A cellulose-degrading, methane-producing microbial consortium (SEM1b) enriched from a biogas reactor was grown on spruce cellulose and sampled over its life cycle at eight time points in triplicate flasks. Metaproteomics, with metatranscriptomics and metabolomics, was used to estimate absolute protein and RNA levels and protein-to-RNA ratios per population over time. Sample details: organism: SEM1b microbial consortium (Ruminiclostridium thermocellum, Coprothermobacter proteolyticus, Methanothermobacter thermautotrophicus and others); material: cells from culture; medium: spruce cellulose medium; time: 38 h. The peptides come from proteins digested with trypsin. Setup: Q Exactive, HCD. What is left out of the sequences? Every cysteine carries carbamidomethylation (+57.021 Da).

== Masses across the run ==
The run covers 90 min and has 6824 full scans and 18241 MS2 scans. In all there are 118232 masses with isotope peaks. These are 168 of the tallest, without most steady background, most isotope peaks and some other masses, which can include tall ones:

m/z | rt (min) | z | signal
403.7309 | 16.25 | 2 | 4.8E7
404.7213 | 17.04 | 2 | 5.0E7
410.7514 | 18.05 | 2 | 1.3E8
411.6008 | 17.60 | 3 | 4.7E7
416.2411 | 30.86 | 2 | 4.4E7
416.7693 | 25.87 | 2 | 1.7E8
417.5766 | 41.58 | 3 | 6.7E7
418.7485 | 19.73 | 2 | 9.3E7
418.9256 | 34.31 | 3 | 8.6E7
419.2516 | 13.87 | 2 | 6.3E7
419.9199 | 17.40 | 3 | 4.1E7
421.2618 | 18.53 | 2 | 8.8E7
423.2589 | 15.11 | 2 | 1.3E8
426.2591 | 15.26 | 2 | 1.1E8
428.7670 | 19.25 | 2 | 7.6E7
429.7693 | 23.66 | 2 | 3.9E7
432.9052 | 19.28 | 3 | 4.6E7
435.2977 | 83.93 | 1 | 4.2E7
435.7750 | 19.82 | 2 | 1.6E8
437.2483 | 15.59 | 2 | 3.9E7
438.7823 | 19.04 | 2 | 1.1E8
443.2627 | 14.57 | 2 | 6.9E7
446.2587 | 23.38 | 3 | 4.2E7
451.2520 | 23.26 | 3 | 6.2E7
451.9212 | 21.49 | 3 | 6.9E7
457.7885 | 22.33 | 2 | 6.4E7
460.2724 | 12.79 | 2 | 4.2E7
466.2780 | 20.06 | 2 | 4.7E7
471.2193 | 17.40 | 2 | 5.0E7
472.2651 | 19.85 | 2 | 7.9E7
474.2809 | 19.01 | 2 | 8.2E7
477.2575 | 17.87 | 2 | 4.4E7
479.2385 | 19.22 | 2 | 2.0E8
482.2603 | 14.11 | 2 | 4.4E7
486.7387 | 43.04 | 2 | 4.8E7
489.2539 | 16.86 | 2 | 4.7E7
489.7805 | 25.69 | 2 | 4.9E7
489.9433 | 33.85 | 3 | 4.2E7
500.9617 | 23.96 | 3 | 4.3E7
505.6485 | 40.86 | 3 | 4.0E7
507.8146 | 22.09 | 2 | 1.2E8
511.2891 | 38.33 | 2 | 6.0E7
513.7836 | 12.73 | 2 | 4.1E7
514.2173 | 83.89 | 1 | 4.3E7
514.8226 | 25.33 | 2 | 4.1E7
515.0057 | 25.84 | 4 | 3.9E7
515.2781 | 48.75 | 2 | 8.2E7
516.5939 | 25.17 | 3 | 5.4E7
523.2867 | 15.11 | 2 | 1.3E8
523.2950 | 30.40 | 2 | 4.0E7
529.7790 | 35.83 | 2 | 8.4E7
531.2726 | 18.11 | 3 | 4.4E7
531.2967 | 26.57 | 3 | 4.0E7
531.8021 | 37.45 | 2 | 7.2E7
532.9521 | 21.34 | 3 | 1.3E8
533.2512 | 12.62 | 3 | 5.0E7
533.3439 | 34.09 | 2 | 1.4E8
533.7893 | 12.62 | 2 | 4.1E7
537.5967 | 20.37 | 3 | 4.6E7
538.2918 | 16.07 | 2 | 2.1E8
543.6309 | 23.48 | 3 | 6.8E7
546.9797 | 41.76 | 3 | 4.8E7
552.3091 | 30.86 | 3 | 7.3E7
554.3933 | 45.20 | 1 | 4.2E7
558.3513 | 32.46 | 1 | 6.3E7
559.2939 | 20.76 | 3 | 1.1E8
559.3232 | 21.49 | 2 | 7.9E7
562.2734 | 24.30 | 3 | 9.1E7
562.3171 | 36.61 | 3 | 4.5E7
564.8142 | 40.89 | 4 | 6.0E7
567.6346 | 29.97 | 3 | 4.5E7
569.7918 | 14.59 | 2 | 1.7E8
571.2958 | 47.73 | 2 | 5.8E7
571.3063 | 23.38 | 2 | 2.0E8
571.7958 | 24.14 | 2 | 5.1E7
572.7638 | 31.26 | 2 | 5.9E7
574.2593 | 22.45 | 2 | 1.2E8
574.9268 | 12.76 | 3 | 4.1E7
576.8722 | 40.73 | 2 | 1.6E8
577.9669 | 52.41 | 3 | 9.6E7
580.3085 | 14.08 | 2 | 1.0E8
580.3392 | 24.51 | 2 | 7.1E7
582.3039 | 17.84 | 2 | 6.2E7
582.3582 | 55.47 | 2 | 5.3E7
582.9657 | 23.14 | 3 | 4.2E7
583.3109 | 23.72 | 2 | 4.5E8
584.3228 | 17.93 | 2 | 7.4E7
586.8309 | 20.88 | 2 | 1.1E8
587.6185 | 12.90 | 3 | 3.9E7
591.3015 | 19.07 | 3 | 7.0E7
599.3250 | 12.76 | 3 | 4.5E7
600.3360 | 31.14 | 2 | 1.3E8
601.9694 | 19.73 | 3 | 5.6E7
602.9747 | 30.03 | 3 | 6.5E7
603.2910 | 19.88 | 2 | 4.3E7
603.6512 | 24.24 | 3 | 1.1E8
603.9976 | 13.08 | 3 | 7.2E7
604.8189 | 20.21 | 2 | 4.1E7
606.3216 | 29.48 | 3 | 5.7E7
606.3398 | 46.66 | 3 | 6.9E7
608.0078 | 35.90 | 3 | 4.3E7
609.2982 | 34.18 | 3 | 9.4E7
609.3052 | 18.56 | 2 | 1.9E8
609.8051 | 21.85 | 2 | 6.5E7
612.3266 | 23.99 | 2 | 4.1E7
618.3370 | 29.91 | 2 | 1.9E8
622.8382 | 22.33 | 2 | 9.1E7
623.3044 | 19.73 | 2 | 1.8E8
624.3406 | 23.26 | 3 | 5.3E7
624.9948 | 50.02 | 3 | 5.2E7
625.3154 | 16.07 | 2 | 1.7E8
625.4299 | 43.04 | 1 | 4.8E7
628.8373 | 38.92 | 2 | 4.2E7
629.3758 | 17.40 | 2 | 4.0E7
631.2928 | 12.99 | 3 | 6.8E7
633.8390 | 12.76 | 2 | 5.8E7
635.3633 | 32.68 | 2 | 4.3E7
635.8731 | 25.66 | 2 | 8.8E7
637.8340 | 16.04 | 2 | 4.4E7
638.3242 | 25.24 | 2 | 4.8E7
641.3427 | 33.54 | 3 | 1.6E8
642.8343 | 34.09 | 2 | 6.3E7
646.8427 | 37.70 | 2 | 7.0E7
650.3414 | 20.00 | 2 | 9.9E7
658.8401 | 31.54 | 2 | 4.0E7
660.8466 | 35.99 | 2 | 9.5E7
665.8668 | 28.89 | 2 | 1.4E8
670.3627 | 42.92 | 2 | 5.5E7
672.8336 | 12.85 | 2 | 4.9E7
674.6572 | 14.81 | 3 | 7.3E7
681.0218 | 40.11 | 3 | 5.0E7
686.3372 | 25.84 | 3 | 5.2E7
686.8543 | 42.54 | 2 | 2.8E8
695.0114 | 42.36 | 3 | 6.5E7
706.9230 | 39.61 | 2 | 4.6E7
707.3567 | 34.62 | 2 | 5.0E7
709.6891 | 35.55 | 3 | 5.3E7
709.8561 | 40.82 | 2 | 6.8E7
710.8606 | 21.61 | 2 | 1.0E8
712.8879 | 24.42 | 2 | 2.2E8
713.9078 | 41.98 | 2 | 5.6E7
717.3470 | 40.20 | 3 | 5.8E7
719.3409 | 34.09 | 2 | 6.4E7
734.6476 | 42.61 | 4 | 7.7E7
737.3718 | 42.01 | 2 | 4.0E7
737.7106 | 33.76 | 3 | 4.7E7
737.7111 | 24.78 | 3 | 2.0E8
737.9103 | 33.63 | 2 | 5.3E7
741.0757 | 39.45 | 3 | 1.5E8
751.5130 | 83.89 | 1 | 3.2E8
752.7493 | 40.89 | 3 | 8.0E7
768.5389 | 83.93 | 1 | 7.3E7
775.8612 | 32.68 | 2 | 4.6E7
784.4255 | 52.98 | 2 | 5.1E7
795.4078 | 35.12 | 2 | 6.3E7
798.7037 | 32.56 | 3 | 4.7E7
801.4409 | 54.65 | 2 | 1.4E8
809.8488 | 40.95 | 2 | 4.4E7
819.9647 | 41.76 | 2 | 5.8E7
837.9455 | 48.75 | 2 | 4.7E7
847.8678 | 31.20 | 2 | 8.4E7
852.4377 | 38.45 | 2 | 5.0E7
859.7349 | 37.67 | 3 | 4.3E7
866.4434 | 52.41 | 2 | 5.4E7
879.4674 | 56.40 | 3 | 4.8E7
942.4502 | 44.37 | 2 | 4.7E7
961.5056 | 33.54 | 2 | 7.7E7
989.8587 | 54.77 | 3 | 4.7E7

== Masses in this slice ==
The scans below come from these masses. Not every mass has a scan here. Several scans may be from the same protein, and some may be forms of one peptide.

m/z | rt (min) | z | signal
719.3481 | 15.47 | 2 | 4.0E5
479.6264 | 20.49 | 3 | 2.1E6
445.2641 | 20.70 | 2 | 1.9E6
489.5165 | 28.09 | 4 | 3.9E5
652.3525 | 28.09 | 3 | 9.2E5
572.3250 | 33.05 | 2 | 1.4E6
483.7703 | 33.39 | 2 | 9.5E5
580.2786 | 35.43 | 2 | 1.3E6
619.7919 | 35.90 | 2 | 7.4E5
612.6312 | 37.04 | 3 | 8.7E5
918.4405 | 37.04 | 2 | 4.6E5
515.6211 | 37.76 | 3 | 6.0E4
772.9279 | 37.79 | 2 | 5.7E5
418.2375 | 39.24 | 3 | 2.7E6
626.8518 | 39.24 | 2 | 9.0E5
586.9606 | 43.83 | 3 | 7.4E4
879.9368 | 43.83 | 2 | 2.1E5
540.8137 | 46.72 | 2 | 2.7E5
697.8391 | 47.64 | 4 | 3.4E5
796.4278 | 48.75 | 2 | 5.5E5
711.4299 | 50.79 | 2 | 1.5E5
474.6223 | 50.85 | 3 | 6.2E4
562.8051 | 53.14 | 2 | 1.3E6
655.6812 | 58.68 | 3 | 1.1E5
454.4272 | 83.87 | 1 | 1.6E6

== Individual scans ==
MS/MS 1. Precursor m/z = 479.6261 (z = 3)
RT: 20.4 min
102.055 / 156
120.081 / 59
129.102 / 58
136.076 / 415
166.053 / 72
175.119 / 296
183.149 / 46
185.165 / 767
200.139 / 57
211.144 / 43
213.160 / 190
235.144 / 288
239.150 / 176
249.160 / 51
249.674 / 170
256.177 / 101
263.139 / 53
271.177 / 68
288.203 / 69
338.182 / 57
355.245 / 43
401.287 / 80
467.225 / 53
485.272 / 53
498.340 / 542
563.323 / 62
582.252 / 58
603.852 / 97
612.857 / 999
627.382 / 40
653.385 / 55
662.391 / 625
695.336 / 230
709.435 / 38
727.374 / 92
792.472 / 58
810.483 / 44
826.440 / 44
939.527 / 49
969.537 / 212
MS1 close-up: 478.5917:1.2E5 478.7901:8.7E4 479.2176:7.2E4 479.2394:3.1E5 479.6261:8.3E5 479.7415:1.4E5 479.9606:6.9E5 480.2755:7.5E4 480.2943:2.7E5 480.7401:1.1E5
What each peak is:
- imm(E), 102.055
- y1, 175.119
- int PL-CO, 183.149
- a2, 185.165
- int PL, 211.144
- b2, 213.160
- y4(2+), 249.674
- int VR, 256.177
- y2-NH3, 271.177
- y2, 288.203
- int VVR, 355.245
- y3, 401.287
- y9(2+), 485.272
- y4, 498.340
- y10(2+), 563.323
- y11-H2O(2+), 603.852
- y11(2+), 612.857
- y5, 627.382
- y12-H2O(2+), 653.385
- y12(2+), 662.391
- b7, 709.435
- b8-H2O, 792.472
- b8, 810.483
- b9, 939.527
- y9, 969.537
Proposed peptides:
1. IVVRPSGTEPLLR (medium)

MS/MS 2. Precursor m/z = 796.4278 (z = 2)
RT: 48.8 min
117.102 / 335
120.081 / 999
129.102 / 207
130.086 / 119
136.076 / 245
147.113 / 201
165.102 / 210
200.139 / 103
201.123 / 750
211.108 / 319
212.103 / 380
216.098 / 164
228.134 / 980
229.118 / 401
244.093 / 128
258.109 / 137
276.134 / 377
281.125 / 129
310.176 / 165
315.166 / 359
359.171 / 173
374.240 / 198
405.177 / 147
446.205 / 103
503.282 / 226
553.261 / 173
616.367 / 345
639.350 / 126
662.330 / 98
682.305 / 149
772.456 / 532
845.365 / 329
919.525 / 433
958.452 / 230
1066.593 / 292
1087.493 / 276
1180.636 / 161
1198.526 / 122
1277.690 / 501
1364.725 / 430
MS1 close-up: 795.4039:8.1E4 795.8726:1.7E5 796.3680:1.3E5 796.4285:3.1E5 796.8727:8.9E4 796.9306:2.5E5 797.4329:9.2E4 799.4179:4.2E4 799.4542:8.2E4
What each peak is:
- imm(F), 120.081
- y1-H2O, 129.102
- y1-NH3, 130.086
- y1, 147.113
- a2, 200.139
- b2-NH3, 211.108
- int PN, 212.103
- int QS, 216.098
- b2, 228.134
- int EN, 244.093
- b3, 315.166
- int PNF, 359.171
- y3, 374.240
- int SPNF, 446.205
- y4, 503.282
- y5, 616.367
- y11(2+), 639.350
- int PNFFGV, 662.330
- y7, 772.456
- y8, 919.525
- y9, 1066.593
- y10, 1180.636
- y11, 1277.690
- y12, 1364.725
Proposed peptides:
1. VQSPNFFGVIENIK (high)
From: Probable glycine dehydrogenase (decarboxylating) subunit 1 (gcvPA, L7VMU8, Thermoclostridium stercorarium)

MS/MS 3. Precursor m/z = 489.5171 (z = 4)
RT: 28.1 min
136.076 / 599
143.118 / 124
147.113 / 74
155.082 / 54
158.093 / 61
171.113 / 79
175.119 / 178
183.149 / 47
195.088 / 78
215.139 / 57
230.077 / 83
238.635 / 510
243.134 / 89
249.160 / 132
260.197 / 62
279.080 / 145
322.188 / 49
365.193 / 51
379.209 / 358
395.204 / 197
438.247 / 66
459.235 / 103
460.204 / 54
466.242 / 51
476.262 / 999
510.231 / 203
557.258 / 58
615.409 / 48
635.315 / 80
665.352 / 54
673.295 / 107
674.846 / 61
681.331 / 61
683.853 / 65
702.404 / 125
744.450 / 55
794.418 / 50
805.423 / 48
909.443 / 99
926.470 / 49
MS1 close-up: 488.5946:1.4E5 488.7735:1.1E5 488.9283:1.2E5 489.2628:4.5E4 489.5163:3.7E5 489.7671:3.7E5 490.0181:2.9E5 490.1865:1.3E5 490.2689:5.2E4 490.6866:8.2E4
What each peak is: none
Proposed peptides: unassigned

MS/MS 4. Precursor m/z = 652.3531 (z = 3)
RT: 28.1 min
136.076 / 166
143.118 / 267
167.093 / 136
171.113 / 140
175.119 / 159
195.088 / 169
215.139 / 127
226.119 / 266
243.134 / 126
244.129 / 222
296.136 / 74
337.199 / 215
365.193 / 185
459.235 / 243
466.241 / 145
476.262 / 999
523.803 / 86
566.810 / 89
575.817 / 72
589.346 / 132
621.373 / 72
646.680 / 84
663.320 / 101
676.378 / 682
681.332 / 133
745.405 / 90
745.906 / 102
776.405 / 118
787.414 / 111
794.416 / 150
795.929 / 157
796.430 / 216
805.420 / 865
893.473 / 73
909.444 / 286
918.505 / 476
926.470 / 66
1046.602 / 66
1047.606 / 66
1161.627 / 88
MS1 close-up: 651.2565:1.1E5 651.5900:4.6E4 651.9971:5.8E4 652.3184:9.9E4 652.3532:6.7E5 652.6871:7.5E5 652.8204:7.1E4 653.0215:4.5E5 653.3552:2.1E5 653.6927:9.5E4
What each peak is: none
Proposed peptides: none found

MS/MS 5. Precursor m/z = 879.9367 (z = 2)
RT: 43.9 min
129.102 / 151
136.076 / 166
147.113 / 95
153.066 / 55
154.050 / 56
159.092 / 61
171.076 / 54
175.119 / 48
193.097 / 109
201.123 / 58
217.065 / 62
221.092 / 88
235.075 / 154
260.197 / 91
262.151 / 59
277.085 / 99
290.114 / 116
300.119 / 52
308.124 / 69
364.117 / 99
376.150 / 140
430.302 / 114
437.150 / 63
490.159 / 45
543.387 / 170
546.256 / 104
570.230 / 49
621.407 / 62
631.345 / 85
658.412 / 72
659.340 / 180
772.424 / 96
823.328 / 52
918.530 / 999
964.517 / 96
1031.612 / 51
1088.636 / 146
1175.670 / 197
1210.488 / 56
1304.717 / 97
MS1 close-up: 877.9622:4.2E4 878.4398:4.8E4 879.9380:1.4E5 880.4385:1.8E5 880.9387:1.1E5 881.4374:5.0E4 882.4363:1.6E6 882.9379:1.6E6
What each peak is:
- y1-H2O, 129.102
- imm(Y), 136.076
- y1, 147.113
- a2, 193.097
- int SM[Oxidation]-H2O, 217.065
- b2, 221.092
- int SM[Oxidation], 235.075
- y2, 260.197
- int M[Oxidation]E, 277.085
- b3-H2O, 290.114
- b3, 308.124
- int SM[Oxidation]E, 364.117
- int PYD, 376.150
- y4, 430.302
- b4-H2O, 437.150
- y5, 543.387
- int PYDLG, 546.256
- y6, 658.412
- int PYDLGL, 659.340
- b8-H2O, 823.328
- y8, 918.530
- y9, 1031.612
- y10, 1088.636
- y11, 1175.670
- y12, 1304.717
Proposed peptides:
1. GYSM[Oxidation]ESGIPYDLGLIK (high)
From: Amidophosphoribosyltransferase (purF, A3DEV2, Acetivibrio thermocellus)

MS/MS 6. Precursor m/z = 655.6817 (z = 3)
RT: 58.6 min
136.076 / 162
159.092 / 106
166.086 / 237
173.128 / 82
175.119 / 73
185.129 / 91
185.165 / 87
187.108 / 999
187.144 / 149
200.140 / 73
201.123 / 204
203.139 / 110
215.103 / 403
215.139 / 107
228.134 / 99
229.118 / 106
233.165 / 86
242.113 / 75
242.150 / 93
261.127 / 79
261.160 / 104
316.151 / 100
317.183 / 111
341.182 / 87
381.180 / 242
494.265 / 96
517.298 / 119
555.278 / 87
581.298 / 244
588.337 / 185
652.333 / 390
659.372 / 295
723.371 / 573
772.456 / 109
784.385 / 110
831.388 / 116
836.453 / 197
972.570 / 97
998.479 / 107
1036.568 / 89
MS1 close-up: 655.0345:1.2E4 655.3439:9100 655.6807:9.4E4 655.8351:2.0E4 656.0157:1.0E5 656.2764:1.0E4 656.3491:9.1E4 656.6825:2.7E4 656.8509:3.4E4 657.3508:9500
What each peak is:
- int VT-CO, 173.128
- int IA, 185.129
- a2, 187.108
- int NI-CO, 200.140
- int VT, 201.123
- b2, 215.103
- int NI, 228.134
- int VE, 229.118
- int IM[Oxidation], 261.127
- b3, 316.151
- y3-CH4SO, 317.183
- y3, 381.180
- y4, 494.265
- y5-CH4SO, 517.298
- b6-H2O, 555.278
- y5, 581.298
- y6-CH4SO, 588.337
- y6, 652.333
- y7-CH4SO, 659.372
- y7, 723.371
- y8-CH4SO, 772.456
- y8, 836.453
- y10-CH4SO, 972.570
- b10-H2O, 998.479
- y10, 1036.568
Proposed peptides:
1. DVTGTVENISLIAASIM[Oxidation]SK (high)
From: Pyrimidine-nucleoside phosphorylase (pdp, L7VRC3, Thermoclostridium stercorarium)

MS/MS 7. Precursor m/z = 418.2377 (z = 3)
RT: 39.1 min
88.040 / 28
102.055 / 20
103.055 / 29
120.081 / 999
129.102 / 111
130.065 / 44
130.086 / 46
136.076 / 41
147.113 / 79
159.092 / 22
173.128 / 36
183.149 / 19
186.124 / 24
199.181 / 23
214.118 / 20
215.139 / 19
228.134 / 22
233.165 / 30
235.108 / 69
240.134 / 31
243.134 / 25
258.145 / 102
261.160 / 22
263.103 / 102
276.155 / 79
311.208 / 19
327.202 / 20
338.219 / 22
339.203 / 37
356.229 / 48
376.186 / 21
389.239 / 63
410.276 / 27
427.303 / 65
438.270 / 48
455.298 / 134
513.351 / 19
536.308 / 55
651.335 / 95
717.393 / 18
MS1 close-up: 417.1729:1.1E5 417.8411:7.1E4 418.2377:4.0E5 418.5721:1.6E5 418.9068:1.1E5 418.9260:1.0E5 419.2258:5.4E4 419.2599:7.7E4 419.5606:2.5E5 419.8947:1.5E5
What each peak is:
- imm(D), 88.040
- imm(E), 102.055
- imm(F), 120.081
- y1-H2O, 129.102
- y1-NH3, 130.086
- y1, 147.113
- int NV-CO, 186.124
- int NV, 214.118
- int LE-CO, 215.139
- int LN, 228.134
- int FL-CO, 233.165
- int FD-CO, 235.108
- int LE, 243.134
- y2-H2O, 258.145
- int FL, 261.160
- int FD, 263.103
- y2, 276.155
- int LNV, 327.202
- b3-H2O, 338.219
- b3-NH3, 339.203
- b3, 356.229
- int DFL, 376.186
- y3, 389.239
- a4, 427.303
- b4-NH3, 438.270
- b4, 455.298
- y4, 536.308
- y5, 651.335
- b6, 717.393
Proposed peptides:
1. KLNVFDFLEK (high)
From: NADP-dependent oxidoreductase domain protein (Cst_c10160, L7VMX5, Thermoclostridium stercorarium)

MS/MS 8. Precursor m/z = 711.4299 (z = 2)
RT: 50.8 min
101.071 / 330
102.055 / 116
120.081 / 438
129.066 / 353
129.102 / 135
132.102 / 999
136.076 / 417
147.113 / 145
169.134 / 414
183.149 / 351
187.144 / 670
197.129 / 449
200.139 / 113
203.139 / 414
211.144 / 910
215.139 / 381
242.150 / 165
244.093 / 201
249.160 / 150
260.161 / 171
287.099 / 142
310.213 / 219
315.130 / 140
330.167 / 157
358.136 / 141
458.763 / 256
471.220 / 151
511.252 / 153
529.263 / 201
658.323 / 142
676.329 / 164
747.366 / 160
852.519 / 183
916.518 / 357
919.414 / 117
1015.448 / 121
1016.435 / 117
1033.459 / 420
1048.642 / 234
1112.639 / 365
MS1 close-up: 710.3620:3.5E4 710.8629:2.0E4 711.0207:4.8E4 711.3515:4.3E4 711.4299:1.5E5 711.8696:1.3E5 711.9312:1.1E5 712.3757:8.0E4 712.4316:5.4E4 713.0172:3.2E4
What each peak is:
- imm(E), 102.055
- y1-H2O, 129.102
- y1, 147.113
- a2, 183.149
- b2, 211.144
- b3, 310.213
- y8(2+), 458.763
- y8-CH4SO, 852.519
- y8, 916.518
- y10-CH4SO, 1048.642
- y10, 1112.639
Proposed peptides:
1. LPVPVPAVLEM[Oxidation]LK (fairly high)
From: Pyridinium-3,5-bisthiocarboxylic acid mononucleotide nickel insertion protein (larC, A3DCC8, Acetivibrio thermocellus)

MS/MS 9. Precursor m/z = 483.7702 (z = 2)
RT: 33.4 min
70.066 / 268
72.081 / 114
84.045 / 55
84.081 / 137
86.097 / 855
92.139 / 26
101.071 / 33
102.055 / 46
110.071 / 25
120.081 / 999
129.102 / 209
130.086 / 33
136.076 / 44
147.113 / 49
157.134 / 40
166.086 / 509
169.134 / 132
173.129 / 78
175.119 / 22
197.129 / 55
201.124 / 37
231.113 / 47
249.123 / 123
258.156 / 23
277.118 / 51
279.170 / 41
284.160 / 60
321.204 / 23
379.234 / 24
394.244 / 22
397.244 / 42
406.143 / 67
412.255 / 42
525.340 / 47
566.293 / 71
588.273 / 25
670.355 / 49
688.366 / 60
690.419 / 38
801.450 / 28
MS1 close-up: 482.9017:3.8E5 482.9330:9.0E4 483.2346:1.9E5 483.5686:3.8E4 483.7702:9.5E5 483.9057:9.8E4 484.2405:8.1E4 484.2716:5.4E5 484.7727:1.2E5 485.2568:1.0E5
What each peak is: none
Proposed peptides: unassigned

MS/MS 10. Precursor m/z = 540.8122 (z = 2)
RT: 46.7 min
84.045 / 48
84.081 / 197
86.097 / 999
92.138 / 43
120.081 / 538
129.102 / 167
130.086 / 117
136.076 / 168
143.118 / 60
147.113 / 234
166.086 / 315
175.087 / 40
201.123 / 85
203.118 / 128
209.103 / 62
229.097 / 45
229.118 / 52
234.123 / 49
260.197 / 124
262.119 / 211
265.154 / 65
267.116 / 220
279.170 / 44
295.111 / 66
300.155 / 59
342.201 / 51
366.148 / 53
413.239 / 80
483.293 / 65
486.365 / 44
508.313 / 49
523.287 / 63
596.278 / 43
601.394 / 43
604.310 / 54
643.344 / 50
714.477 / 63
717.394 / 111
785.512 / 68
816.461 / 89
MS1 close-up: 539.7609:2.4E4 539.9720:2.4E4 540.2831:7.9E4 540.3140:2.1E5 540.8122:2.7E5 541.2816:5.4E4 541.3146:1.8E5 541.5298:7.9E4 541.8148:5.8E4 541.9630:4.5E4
What each peak is:
- imm(K-NH3), 84.081
- imm(L/I), 86.097
- imm(F), 120.081
- y1-H2O, 129.102
- y1-NH3, 130.086
- y1, 147.113
- int LD-CO, 201.123
- int LD, 229.118
- y2, 260.197
- a2, 267.116
- b2, 295.111
- int ALD, 300.155
- int LDL, 342.201
- b3, 366.148
- int ALDL, 413.239
- y4, 486.365
- precursor-CH4SO(2+), 508.313
- y5, 601.394
- b6-CH4SO, 643.344
- y6, 714.477
- y7, 785.512
Proposed peptides:
1. M[Oxidation]FALDLIIK isolated at M+1 (fairly high)
From: Pyrimidine-nucleoside phosphorylase (pdp, L7VRC3, Thermoclostridium stercorarium)

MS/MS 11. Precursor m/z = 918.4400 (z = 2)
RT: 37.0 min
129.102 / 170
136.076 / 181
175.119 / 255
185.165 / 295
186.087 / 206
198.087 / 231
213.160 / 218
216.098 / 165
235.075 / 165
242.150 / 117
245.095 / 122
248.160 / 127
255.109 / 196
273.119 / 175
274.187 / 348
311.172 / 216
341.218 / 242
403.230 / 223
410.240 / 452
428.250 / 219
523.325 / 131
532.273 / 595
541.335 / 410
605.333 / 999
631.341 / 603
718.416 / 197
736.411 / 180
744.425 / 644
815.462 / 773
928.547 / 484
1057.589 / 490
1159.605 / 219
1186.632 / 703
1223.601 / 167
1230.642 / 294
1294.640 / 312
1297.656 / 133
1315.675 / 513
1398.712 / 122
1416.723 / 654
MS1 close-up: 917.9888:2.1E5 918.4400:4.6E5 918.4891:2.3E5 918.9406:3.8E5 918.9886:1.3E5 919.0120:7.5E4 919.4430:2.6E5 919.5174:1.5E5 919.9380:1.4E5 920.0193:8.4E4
What each peak is:
- y1, 175.119
- b2, 186.087
- int SM[Oxidation], 235.075
- b3-H2O, 255.109
- b3, 273.119
- y2, 274.187
- y3, 403.230
- y4, 532.273
- y5, 631.341
- y6, 744.425
- y7, 815.462
- y8, 928.547
- y9, 1057.589
- y10, 1186.632
- y11-H2O, 1297.656
- y11, 1315.675
- y12-H2O, 1398.712
- y12, 1416.723
Proposed peptides:
1. ANSM[Oxidation]TEEELALVEEVR (high)
From: NADP-dependent oxidoreductase domain protein (Cst_c10160, L7VMX5, Thermoclostridium stercorarium)
Looks chimeric with: VIQSIASGM[Oxidation]DVLPM[Oxidation]ITK, charge 2, m/z 917.99; its peaks: b2 213.160, y2 248.160, b3 341.218, b4 428.250, b5 541.335, y5 605.333, y6 718.416, y11 1223.601, b12 1230.642, y12 1294.640

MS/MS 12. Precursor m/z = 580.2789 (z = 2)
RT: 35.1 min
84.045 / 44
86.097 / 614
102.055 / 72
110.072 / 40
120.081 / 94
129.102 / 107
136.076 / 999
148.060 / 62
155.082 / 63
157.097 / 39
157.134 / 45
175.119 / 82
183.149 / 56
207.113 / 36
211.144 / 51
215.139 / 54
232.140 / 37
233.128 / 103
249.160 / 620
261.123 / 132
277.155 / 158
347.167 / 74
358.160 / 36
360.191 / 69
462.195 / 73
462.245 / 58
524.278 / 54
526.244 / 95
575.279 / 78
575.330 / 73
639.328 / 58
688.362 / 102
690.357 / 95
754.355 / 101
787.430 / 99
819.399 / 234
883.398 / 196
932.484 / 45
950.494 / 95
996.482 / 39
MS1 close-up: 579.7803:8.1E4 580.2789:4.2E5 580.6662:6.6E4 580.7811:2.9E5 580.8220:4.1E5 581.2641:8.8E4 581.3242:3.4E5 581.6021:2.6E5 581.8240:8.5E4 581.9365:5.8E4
What each peak is:
- imm(E-H2O), 84.045
- imm(L/I), 86.097
- imm(E), 102.055
- imm(F), 120.081
- imm(Y), 136.076
- y1, 175.119
- y2, 232.140
- a2, 249.160
- b2, 277.155
- int LED, 358.160
- y4-CH4SO, 462.245
- y4, 526.244
- y5-CH4SO, 575.330
- y5, 639.328
- y6-CH4SO, 690.357
- y6, 754.355
- y7-CH4SO, 819.399
- y7, 883.398
- y8-CH4SO, 932.484
- y8, 996.482
Proposed peptides:
1. YLEDIFM[Oxidation]GR (high)
From: Alanine dehydrogenase (ald, F4LWA8, Tepidanaerobacter acetatoxydans)

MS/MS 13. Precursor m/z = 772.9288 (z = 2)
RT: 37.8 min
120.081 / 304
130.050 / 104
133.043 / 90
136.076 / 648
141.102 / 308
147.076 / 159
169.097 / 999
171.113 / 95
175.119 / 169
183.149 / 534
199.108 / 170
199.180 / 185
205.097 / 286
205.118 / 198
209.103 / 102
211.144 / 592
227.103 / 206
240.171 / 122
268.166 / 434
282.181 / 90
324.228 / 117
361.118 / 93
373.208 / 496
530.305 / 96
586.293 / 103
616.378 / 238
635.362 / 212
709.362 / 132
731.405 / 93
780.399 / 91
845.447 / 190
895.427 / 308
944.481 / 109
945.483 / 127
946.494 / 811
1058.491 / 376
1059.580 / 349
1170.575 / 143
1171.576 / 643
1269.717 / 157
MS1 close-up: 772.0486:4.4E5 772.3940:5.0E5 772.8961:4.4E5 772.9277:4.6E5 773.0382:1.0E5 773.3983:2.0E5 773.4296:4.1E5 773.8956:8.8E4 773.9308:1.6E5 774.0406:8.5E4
What each peak is:
- imm(F), 120.081
- y1, 175.119
- b2, 205.097
- int APL, 282.181
- int PLI, 324.228
- y6, 616.378
- y12(2+), 635.362
- y7, 731.405
- y8, 845.447
- y9, 946.494
- y10, 1059.580
- y12, 1269.717
Proposed peptides:
1. FGAPLITNDGVTIAR (high)
From: Chaperonin GroEL (groEL, A0A1H2QC50, Tepidimicrobium xylanilyticum)

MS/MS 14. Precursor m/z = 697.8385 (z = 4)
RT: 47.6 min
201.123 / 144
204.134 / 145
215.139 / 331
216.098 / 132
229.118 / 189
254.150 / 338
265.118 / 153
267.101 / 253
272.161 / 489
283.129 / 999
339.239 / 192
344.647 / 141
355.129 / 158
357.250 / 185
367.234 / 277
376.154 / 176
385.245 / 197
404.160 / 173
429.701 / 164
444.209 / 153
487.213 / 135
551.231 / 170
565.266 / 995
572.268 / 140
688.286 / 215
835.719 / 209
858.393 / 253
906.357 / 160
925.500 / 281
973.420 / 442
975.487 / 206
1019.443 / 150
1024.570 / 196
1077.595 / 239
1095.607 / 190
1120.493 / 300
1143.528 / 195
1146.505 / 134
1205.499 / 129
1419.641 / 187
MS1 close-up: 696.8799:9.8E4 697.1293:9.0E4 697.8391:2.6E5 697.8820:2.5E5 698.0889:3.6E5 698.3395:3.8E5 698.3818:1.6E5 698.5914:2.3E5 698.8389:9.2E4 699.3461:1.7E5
What each peak is:
- int GIT-H2O, 254.150
- y2, 267.101
- int GIT, 272.161
- y5(2+), 344.647
- a4, 357.250
- b4-H2O, 367.234
- b4, 385.245
- y3, 404.160
- y7(2+), 429.701
- y8(2+), 487.213
- y4, 551.231
- y10(2+), 572.268
- y5, 688.286
- y21(3+), 835.719
- y7, 858.393
- y8, 973.420
- y10, 1143.528
Proposed peptides:
1. LGITLENFREDDLEGIDGLHFHTM[Oxidation] (fairly high)
From: Carboxynorspermidine decarboxylase (Cst_c17960, L7VQV9, Thermoclostridium stercorarium)

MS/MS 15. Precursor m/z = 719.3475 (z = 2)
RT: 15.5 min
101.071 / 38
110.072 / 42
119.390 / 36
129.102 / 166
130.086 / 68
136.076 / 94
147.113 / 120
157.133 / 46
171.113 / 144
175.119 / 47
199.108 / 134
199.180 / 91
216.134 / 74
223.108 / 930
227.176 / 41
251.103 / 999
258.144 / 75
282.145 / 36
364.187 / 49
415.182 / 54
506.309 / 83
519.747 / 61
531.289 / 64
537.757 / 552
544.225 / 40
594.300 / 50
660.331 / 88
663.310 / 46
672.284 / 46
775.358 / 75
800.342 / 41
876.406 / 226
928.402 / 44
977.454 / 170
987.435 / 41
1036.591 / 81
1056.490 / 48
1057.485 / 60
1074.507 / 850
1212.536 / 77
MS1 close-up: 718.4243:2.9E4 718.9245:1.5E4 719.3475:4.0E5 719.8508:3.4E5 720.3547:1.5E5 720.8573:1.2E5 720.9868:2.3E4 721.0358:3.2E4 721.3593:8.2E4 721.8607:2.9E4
What each peak is:
- imm(Q), 101.071
- y1-H2O, 129.102
- y1-NH3, 130.086
- imm(Y), 136.076
- y1, 147.113
- int PT-CO, 171.113
- int PT, 199.108
- a2, 223.108
- b2, 251.103
- y2-NH3, 258.144
- b3, 364.187
- int PTTD, 415.182
- y4, 531.289
- y9(2+), 537.757
- int PTTDE, 544.225
- y10(2+), 594.300
- y5, 660.331
- int PTTDEQ, 672.284
- y6, 775.358
- y7, 876.406
- y8, 977.454
- y9-H2O, 1056.490
- y9-NH3, 1057.485
- y9, 1074.507
Proposed peptides:
1. SYIPTTDEQQQK (high)
From: Probable glycine dehydrogenase (decarboxylating) subunit 1 (gcvPA, L7VMU8, Thermoclostridium stercorarium)

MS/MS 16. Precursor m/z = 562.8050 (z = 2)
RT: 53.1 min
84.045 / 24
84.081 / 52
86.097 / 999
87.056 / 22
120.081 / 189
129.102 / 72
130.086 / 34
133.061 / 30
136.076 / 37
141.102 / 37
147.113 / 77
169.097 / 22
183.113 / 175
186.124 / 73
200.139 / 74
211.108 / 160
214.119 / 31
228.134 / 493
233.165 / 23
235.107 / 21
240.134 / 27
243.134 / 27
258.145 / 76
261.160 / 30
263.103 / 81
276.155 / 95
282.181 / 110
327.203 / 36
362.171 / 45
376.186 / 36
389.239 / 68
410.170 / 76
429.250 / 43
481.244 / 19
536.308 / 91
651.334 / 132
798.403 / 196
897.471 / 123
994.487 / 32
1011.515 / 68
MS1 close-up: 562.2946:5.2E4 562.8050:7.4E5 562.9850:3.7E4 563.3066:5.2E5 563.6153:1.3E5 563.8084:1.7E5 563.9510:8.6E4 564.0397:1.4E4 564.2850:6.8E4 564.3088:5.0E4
Relative to scan 7, the neutral mass is about 128.10 Da lighter. Recurring here: that scan's y1, y2, y3, y4 and y5. Moved by the same mass: that scan's b3 to 228.134 (b2 here), b4 to 327.203 (b3 here).
What each peak is:
- imm(E-H2O), 84.045
- imm(K-NH3), 84.081
- imm(L/I), 86.097
- imm(N), 87.056
- imm(F), 120.081
- y1-H2O, 129.102
- y1-NH3, 130.086
- y1, 147.113
- int NV-CO, 186.124
- a2, 200.139
- b2-NH3, 211.108
- int NV, 214.119
- b2, 228.134
- int FL-CO, 233.165
- int FD-CO, 235.107
- int LE, 243.134
- y2-H2O, 258.145
- int FL, 261.160
- int FD, 263.103
- y2, 276.155
- b3, 327.203
- int VFD, 362.171
- int DFL, 376.186
- y3, 389.239
- int FDF, 410.170
- y4, 536.308
- y5, 651.334
- y6, 798.403
- y7, 897.471
- y8-NH3, 994.487
- y8, 1011.515
Proposed peptides:
1. LNVFDFLEK (high)
From: NADP-dependent oxidoreductase domain protein (Cst_c10160, L7VMX5, Thermoclostridium stercorarium)

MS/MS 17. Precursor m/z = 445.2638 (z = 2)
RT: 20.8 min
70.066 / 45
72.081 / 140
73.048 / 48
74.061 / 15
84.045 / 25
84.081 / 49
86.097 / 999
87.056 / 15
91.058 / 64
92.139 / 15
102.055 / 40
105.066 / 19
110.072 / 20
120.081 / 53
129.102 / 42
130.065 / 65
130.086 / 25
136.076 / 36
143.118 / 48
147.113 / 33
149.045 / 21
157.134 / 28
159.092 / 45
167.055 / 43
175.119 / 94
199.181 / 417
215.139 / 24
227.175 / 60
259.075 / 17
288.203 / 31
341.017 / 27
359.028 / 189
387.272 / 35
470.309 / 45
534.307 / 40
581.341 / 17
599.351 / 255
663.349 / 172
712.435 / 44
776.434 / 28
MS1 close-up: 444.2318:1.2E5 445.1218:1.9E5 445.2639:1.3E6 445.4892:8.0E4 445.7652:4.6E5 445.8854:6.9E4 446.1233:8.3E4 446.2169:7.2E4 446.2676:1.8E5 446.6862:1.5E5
What each peak is:
- imm(V), 72.081
- imm(E-H2O), 84.045
- imm(L/I), 86.097
- imm(E), 102.055
- y1, 175.119
- a2, 199.181
- b2, 227.175
- y2, 288.203
- y3, 387.272
- y4-CH4SO, 470.309
- y4, 534.307
- y5-CH4SO, 599.351
- y5, 663.349
- y6-CH4SO, 712.435
- y6, 776.434
Proposed peptides:
1. LIEM[Oxidation]VIR (high)
From: Pyrimidine-nucleoside phosphorylase (pdp, L7VRC3, Thermoclostridium stercorarium)

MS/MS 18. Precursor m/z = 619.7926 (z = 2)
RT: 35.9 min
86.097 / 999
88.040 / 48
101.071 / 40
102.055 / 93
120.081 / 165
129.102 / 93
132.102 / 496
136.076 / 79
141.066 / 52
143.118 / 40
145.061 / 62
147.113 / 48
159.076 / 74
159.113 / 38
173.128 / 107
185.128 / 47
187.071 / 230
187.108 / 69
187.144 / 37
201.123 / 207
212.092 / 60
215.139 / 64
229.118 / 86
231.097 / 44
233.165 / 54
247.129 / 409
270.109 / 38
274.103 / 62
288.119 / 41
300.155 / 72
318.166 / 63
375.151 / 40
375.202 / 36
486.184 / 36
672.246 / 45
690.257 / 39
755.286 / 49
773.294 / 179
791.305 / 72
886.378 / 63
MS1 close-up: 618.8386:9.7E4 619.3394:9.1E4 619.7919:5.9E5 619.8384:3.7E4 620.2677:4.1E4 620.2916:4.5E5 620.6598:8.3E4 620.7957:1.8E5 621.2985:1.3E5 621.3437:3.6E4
What each peak is: none
Proposed peptides: unassigned

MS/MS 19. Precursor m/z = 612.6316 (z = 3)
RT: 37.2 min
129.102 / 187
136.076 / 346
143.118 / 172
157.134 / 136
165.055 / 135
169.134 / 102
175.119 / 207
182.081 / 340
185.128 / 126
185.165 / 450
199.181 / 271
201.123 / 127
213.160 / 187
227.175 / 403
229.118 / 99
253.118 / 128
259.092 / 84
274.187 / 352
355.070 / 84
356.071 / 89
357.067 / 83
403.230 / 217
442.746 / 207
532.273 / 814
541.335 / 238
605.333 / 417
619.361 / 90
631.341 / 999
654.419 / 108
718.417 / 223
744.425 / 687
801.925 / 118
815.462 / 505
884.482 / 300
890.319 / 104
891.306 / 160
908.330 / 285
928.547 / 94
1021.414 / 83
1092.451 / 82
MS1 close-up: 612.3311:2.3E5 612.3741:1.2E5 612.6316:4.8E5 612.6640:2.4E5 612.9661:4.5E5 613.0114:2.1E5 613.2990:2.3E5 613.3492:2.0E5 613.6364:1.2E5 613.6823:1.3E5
Same neutral mass as scan 11, in a different charge state and at about the same time. The peaks in common include scan 11's y1, y2, y3, y4, y5, y6, y7 and y8.
What each peak is:
- int LA-CO, 157.134
- y1, 175.119
- int LA, 185.128
- int LV-CO, 185.165
- int VE-CO, 201.123
- int LV, 213.160
- int VE, 229.118
- int EE, 259.092
- y2, 274.187
- y3, 403.230
- y4, 532.273
- y5, 631.341
- y6, 744.425
- y7, 815.462
- b8-H2O, 890.319
- b8-NH3, 891.306
- b8, 908.330
- y8, 928.547
- b9, 1021.414
- b10, 1092.451
Proposed peptides:
1. ANSM[Oxidation]TEEELALVEEVR (high)
From: NADP-dependent oxidoreductase domain protein (Cst_c10160, L7VMX5, Thermoclostridium stercorarium)

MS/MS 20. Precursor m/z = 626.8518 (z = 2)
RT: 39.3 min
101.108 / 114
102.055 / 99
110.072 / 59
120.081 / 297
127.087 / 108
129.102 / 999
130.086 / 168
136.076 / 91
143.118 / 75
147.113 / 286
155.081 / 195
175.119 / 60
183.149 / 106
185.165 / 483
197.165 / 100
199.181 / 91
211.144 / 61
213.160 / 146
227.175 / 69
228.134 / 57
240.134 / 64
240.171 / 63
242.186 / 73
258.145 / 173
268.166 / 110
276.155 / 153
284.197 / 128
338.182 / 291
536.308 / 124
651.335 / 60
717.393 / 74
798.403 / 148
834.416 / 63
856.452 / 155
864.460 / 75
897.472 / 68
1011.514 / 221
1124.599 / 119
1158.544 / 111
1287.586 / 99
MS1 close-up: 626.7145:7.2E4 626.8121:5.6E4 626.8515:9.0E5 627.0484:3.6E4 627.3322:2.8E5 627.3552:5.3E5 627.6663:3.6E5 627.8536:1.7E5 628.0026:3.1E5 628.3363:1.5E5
Same neutral mass as scan 7, at another charge and at about the same time. Recurring here: that scan's b6, y1, y2, y4 and y5.
What each peak is:
- a1, 101.108
- imm(E), 102.055
- imm(F), 120.081
- y1-H2O, 129.102
- y1-NH3, 130.086
- y1, 147.113
- b2, 242.186
- y2-H2O, 258.145
- y2, 276.155
- y4, 536.308
- y5, 651.335
- b6, 717.393
- y6, 798.403
- b7, 864.460
- y7, 897.472
- y8, 1011.514
- y9, 1124.599
Proposed peptides:
1. KLNVFDFLEK (high)
From: NADP-dependent oxidoreductase domain protein (Cst_c10160, L7VMX5, Thermoclostridium stercorarium)

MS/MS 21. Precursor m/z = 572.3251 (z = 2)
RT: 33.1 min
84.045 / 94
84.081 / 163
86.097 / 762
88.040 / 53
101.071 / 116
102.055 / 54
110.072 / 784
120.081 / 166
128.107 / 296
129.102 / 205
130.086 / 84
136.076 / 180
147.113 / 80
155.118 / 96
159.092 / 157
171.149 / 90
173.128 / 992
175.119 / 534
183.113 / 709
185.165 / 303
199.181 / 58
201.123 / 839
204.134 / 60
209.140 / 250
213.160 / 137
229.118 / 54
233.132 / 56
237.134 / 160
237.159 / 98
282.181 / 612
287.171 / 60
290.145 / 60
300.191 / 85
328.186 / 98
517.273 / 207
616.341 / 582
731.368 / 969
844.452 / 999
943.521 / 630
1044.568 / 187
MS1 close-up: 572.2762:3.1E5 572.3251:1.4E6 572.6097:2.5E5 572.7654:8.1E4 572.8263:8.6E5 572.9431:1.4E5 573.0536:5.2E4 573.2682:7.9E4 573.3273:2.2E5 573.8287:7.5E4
What each peak is:
- imm(L/I), 86.097
- imm(D), 88.040
- a2, 173.128
- y1, 175.119
- b2-H2O, 183.113
- int VI-CO, 185.165
- b2, 201.123
- int VI, 213.160
- int ID, 229.118
- b3-H2O, 282.181
- y2, 290.145
- b3, 300.191
- int VID, 328.186
- y5, 616.341
- y6, 731.368
- y7, 844.452
- y8, 943.521
- y9, 1044.568
Proposed peptides:
1. VTVIDINVDR (high)
From: Alanine dehydrogenase (ald, F4LWA8, Tepidanaerobacter acetatoxydans)

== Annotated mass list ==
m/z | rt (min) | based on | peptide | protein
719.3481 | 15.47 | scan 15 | SYIPTTDEQQQK | gcvPA
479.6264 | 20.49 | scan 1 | IVVRPSGTEPLLR (uncertain) | -
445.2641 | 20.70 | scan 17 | LIEM[Oxidation]VIR | pdp
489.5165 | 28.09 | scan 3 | no label | -
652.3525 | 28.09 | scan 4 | no label | -
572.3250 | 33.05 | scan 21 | VTVIDINVDR | ald
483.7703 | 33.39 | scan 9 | no label | -
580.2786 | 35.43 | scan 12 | YLEDIFM[Oxidation]GR | ald
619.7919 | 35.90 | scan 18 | no label | -
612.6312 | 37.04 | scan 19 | ANSM[Oxidation]TEEELALVEEVR | NADP-dependent oxidoreductase domain protein (L7VMX5)
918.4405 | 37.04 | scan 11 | ANSM[Oxidation]TEEELALVEEVR | NADP-dependent oxidoreductase domain protein (L7VMX5)
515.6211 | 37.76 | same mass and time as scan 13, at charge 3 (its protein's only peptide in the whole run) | FGAPLITNDGVTIAR | groEL (rests on one peptide)
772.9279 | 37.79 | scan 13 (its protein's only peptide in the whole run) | FGAPLITNDGVTIAR | groEL (rests on one peptide)
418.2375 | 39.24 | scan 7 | KLNVFDFLEK | NADP-dependent oxidoreductase domain protein (L7VMX5)
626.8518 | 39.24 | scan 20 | KLNVFDFLEK | NADP-dependent oxidoreductase domain protein (L7VMX5)
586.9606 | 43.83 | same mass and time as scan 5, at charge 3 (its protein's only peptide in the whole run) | GYSM[Oxidation]ESGIPYDLGLIK | purF (rests on one peptide)
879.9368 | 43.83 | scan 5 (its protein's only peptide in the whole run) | GYSM[Oxidation]ESGIPYDLGLIK | purF (rests on one peptide)
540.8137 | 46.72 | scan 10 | M[Oxidation]FALDLIIK isolated at M+1 | pdp
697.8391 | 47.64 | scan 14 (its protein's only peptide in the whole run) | LGITLENFREDDLEGIDGLHFHTM[Oxidation] | Carboxynorspermidine decarboxylase (L7VQV9) (rests on one peptide)
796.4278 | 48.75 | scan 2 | VQSPNFFGVIENIK | gcvPA
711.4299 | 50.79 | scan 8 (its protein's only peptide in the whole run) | LPVPVPAVLEM[Oxidation]LK | larC (rests on one peptide)
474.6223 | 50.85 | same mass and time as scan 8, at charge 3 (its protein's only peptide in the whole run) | LPVPVPAVLEM[Oxidation]LK | larC (rests on one peptide)
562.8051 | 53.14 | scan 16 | LNVFDFLEK | NADP-dependent oxidoreductase domain protein (L7VMX5)
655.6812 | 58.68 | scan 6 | DVTGTVENISLIAASIM[Oxidation]SK | pdp
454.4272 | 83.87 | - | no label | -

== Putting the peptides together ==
- Scans 2 and 15: 2 peptides of Probable glycine dehydrogenase (decarboxylating) subunit 1 (gcvPA, L7VMU8, Thermoclostridium stercorarium). These scans cover residues 2-13 and 209-222 of its 446 residues.
- Scans 6, 10 and 17: 3 peptides of Pyrimidine-nucleoside phosphorylase (pdp, L7VRC3, Thermoclostridium stercorarium). These scans cover residues 1-9, 169-187 and 308-314 of its 433 residues.
- Scans 7, 11, 16, 19 and 20: 3 peptides of NADP-dependent oxidoreductase domain protein (Cst_c10160, L7VMX5, Thermoclostridium stercorarium). These scans cover residues 132-141 and 273-288 of its 380 residues.
- Scans 12 and 21: 2 peptides of Alanine dehydrogenase (ald, F4LWA8, Tepidanaerobacter acetatoxydans). These scans cover residues 194-203 and 206-214 of its 374 residues.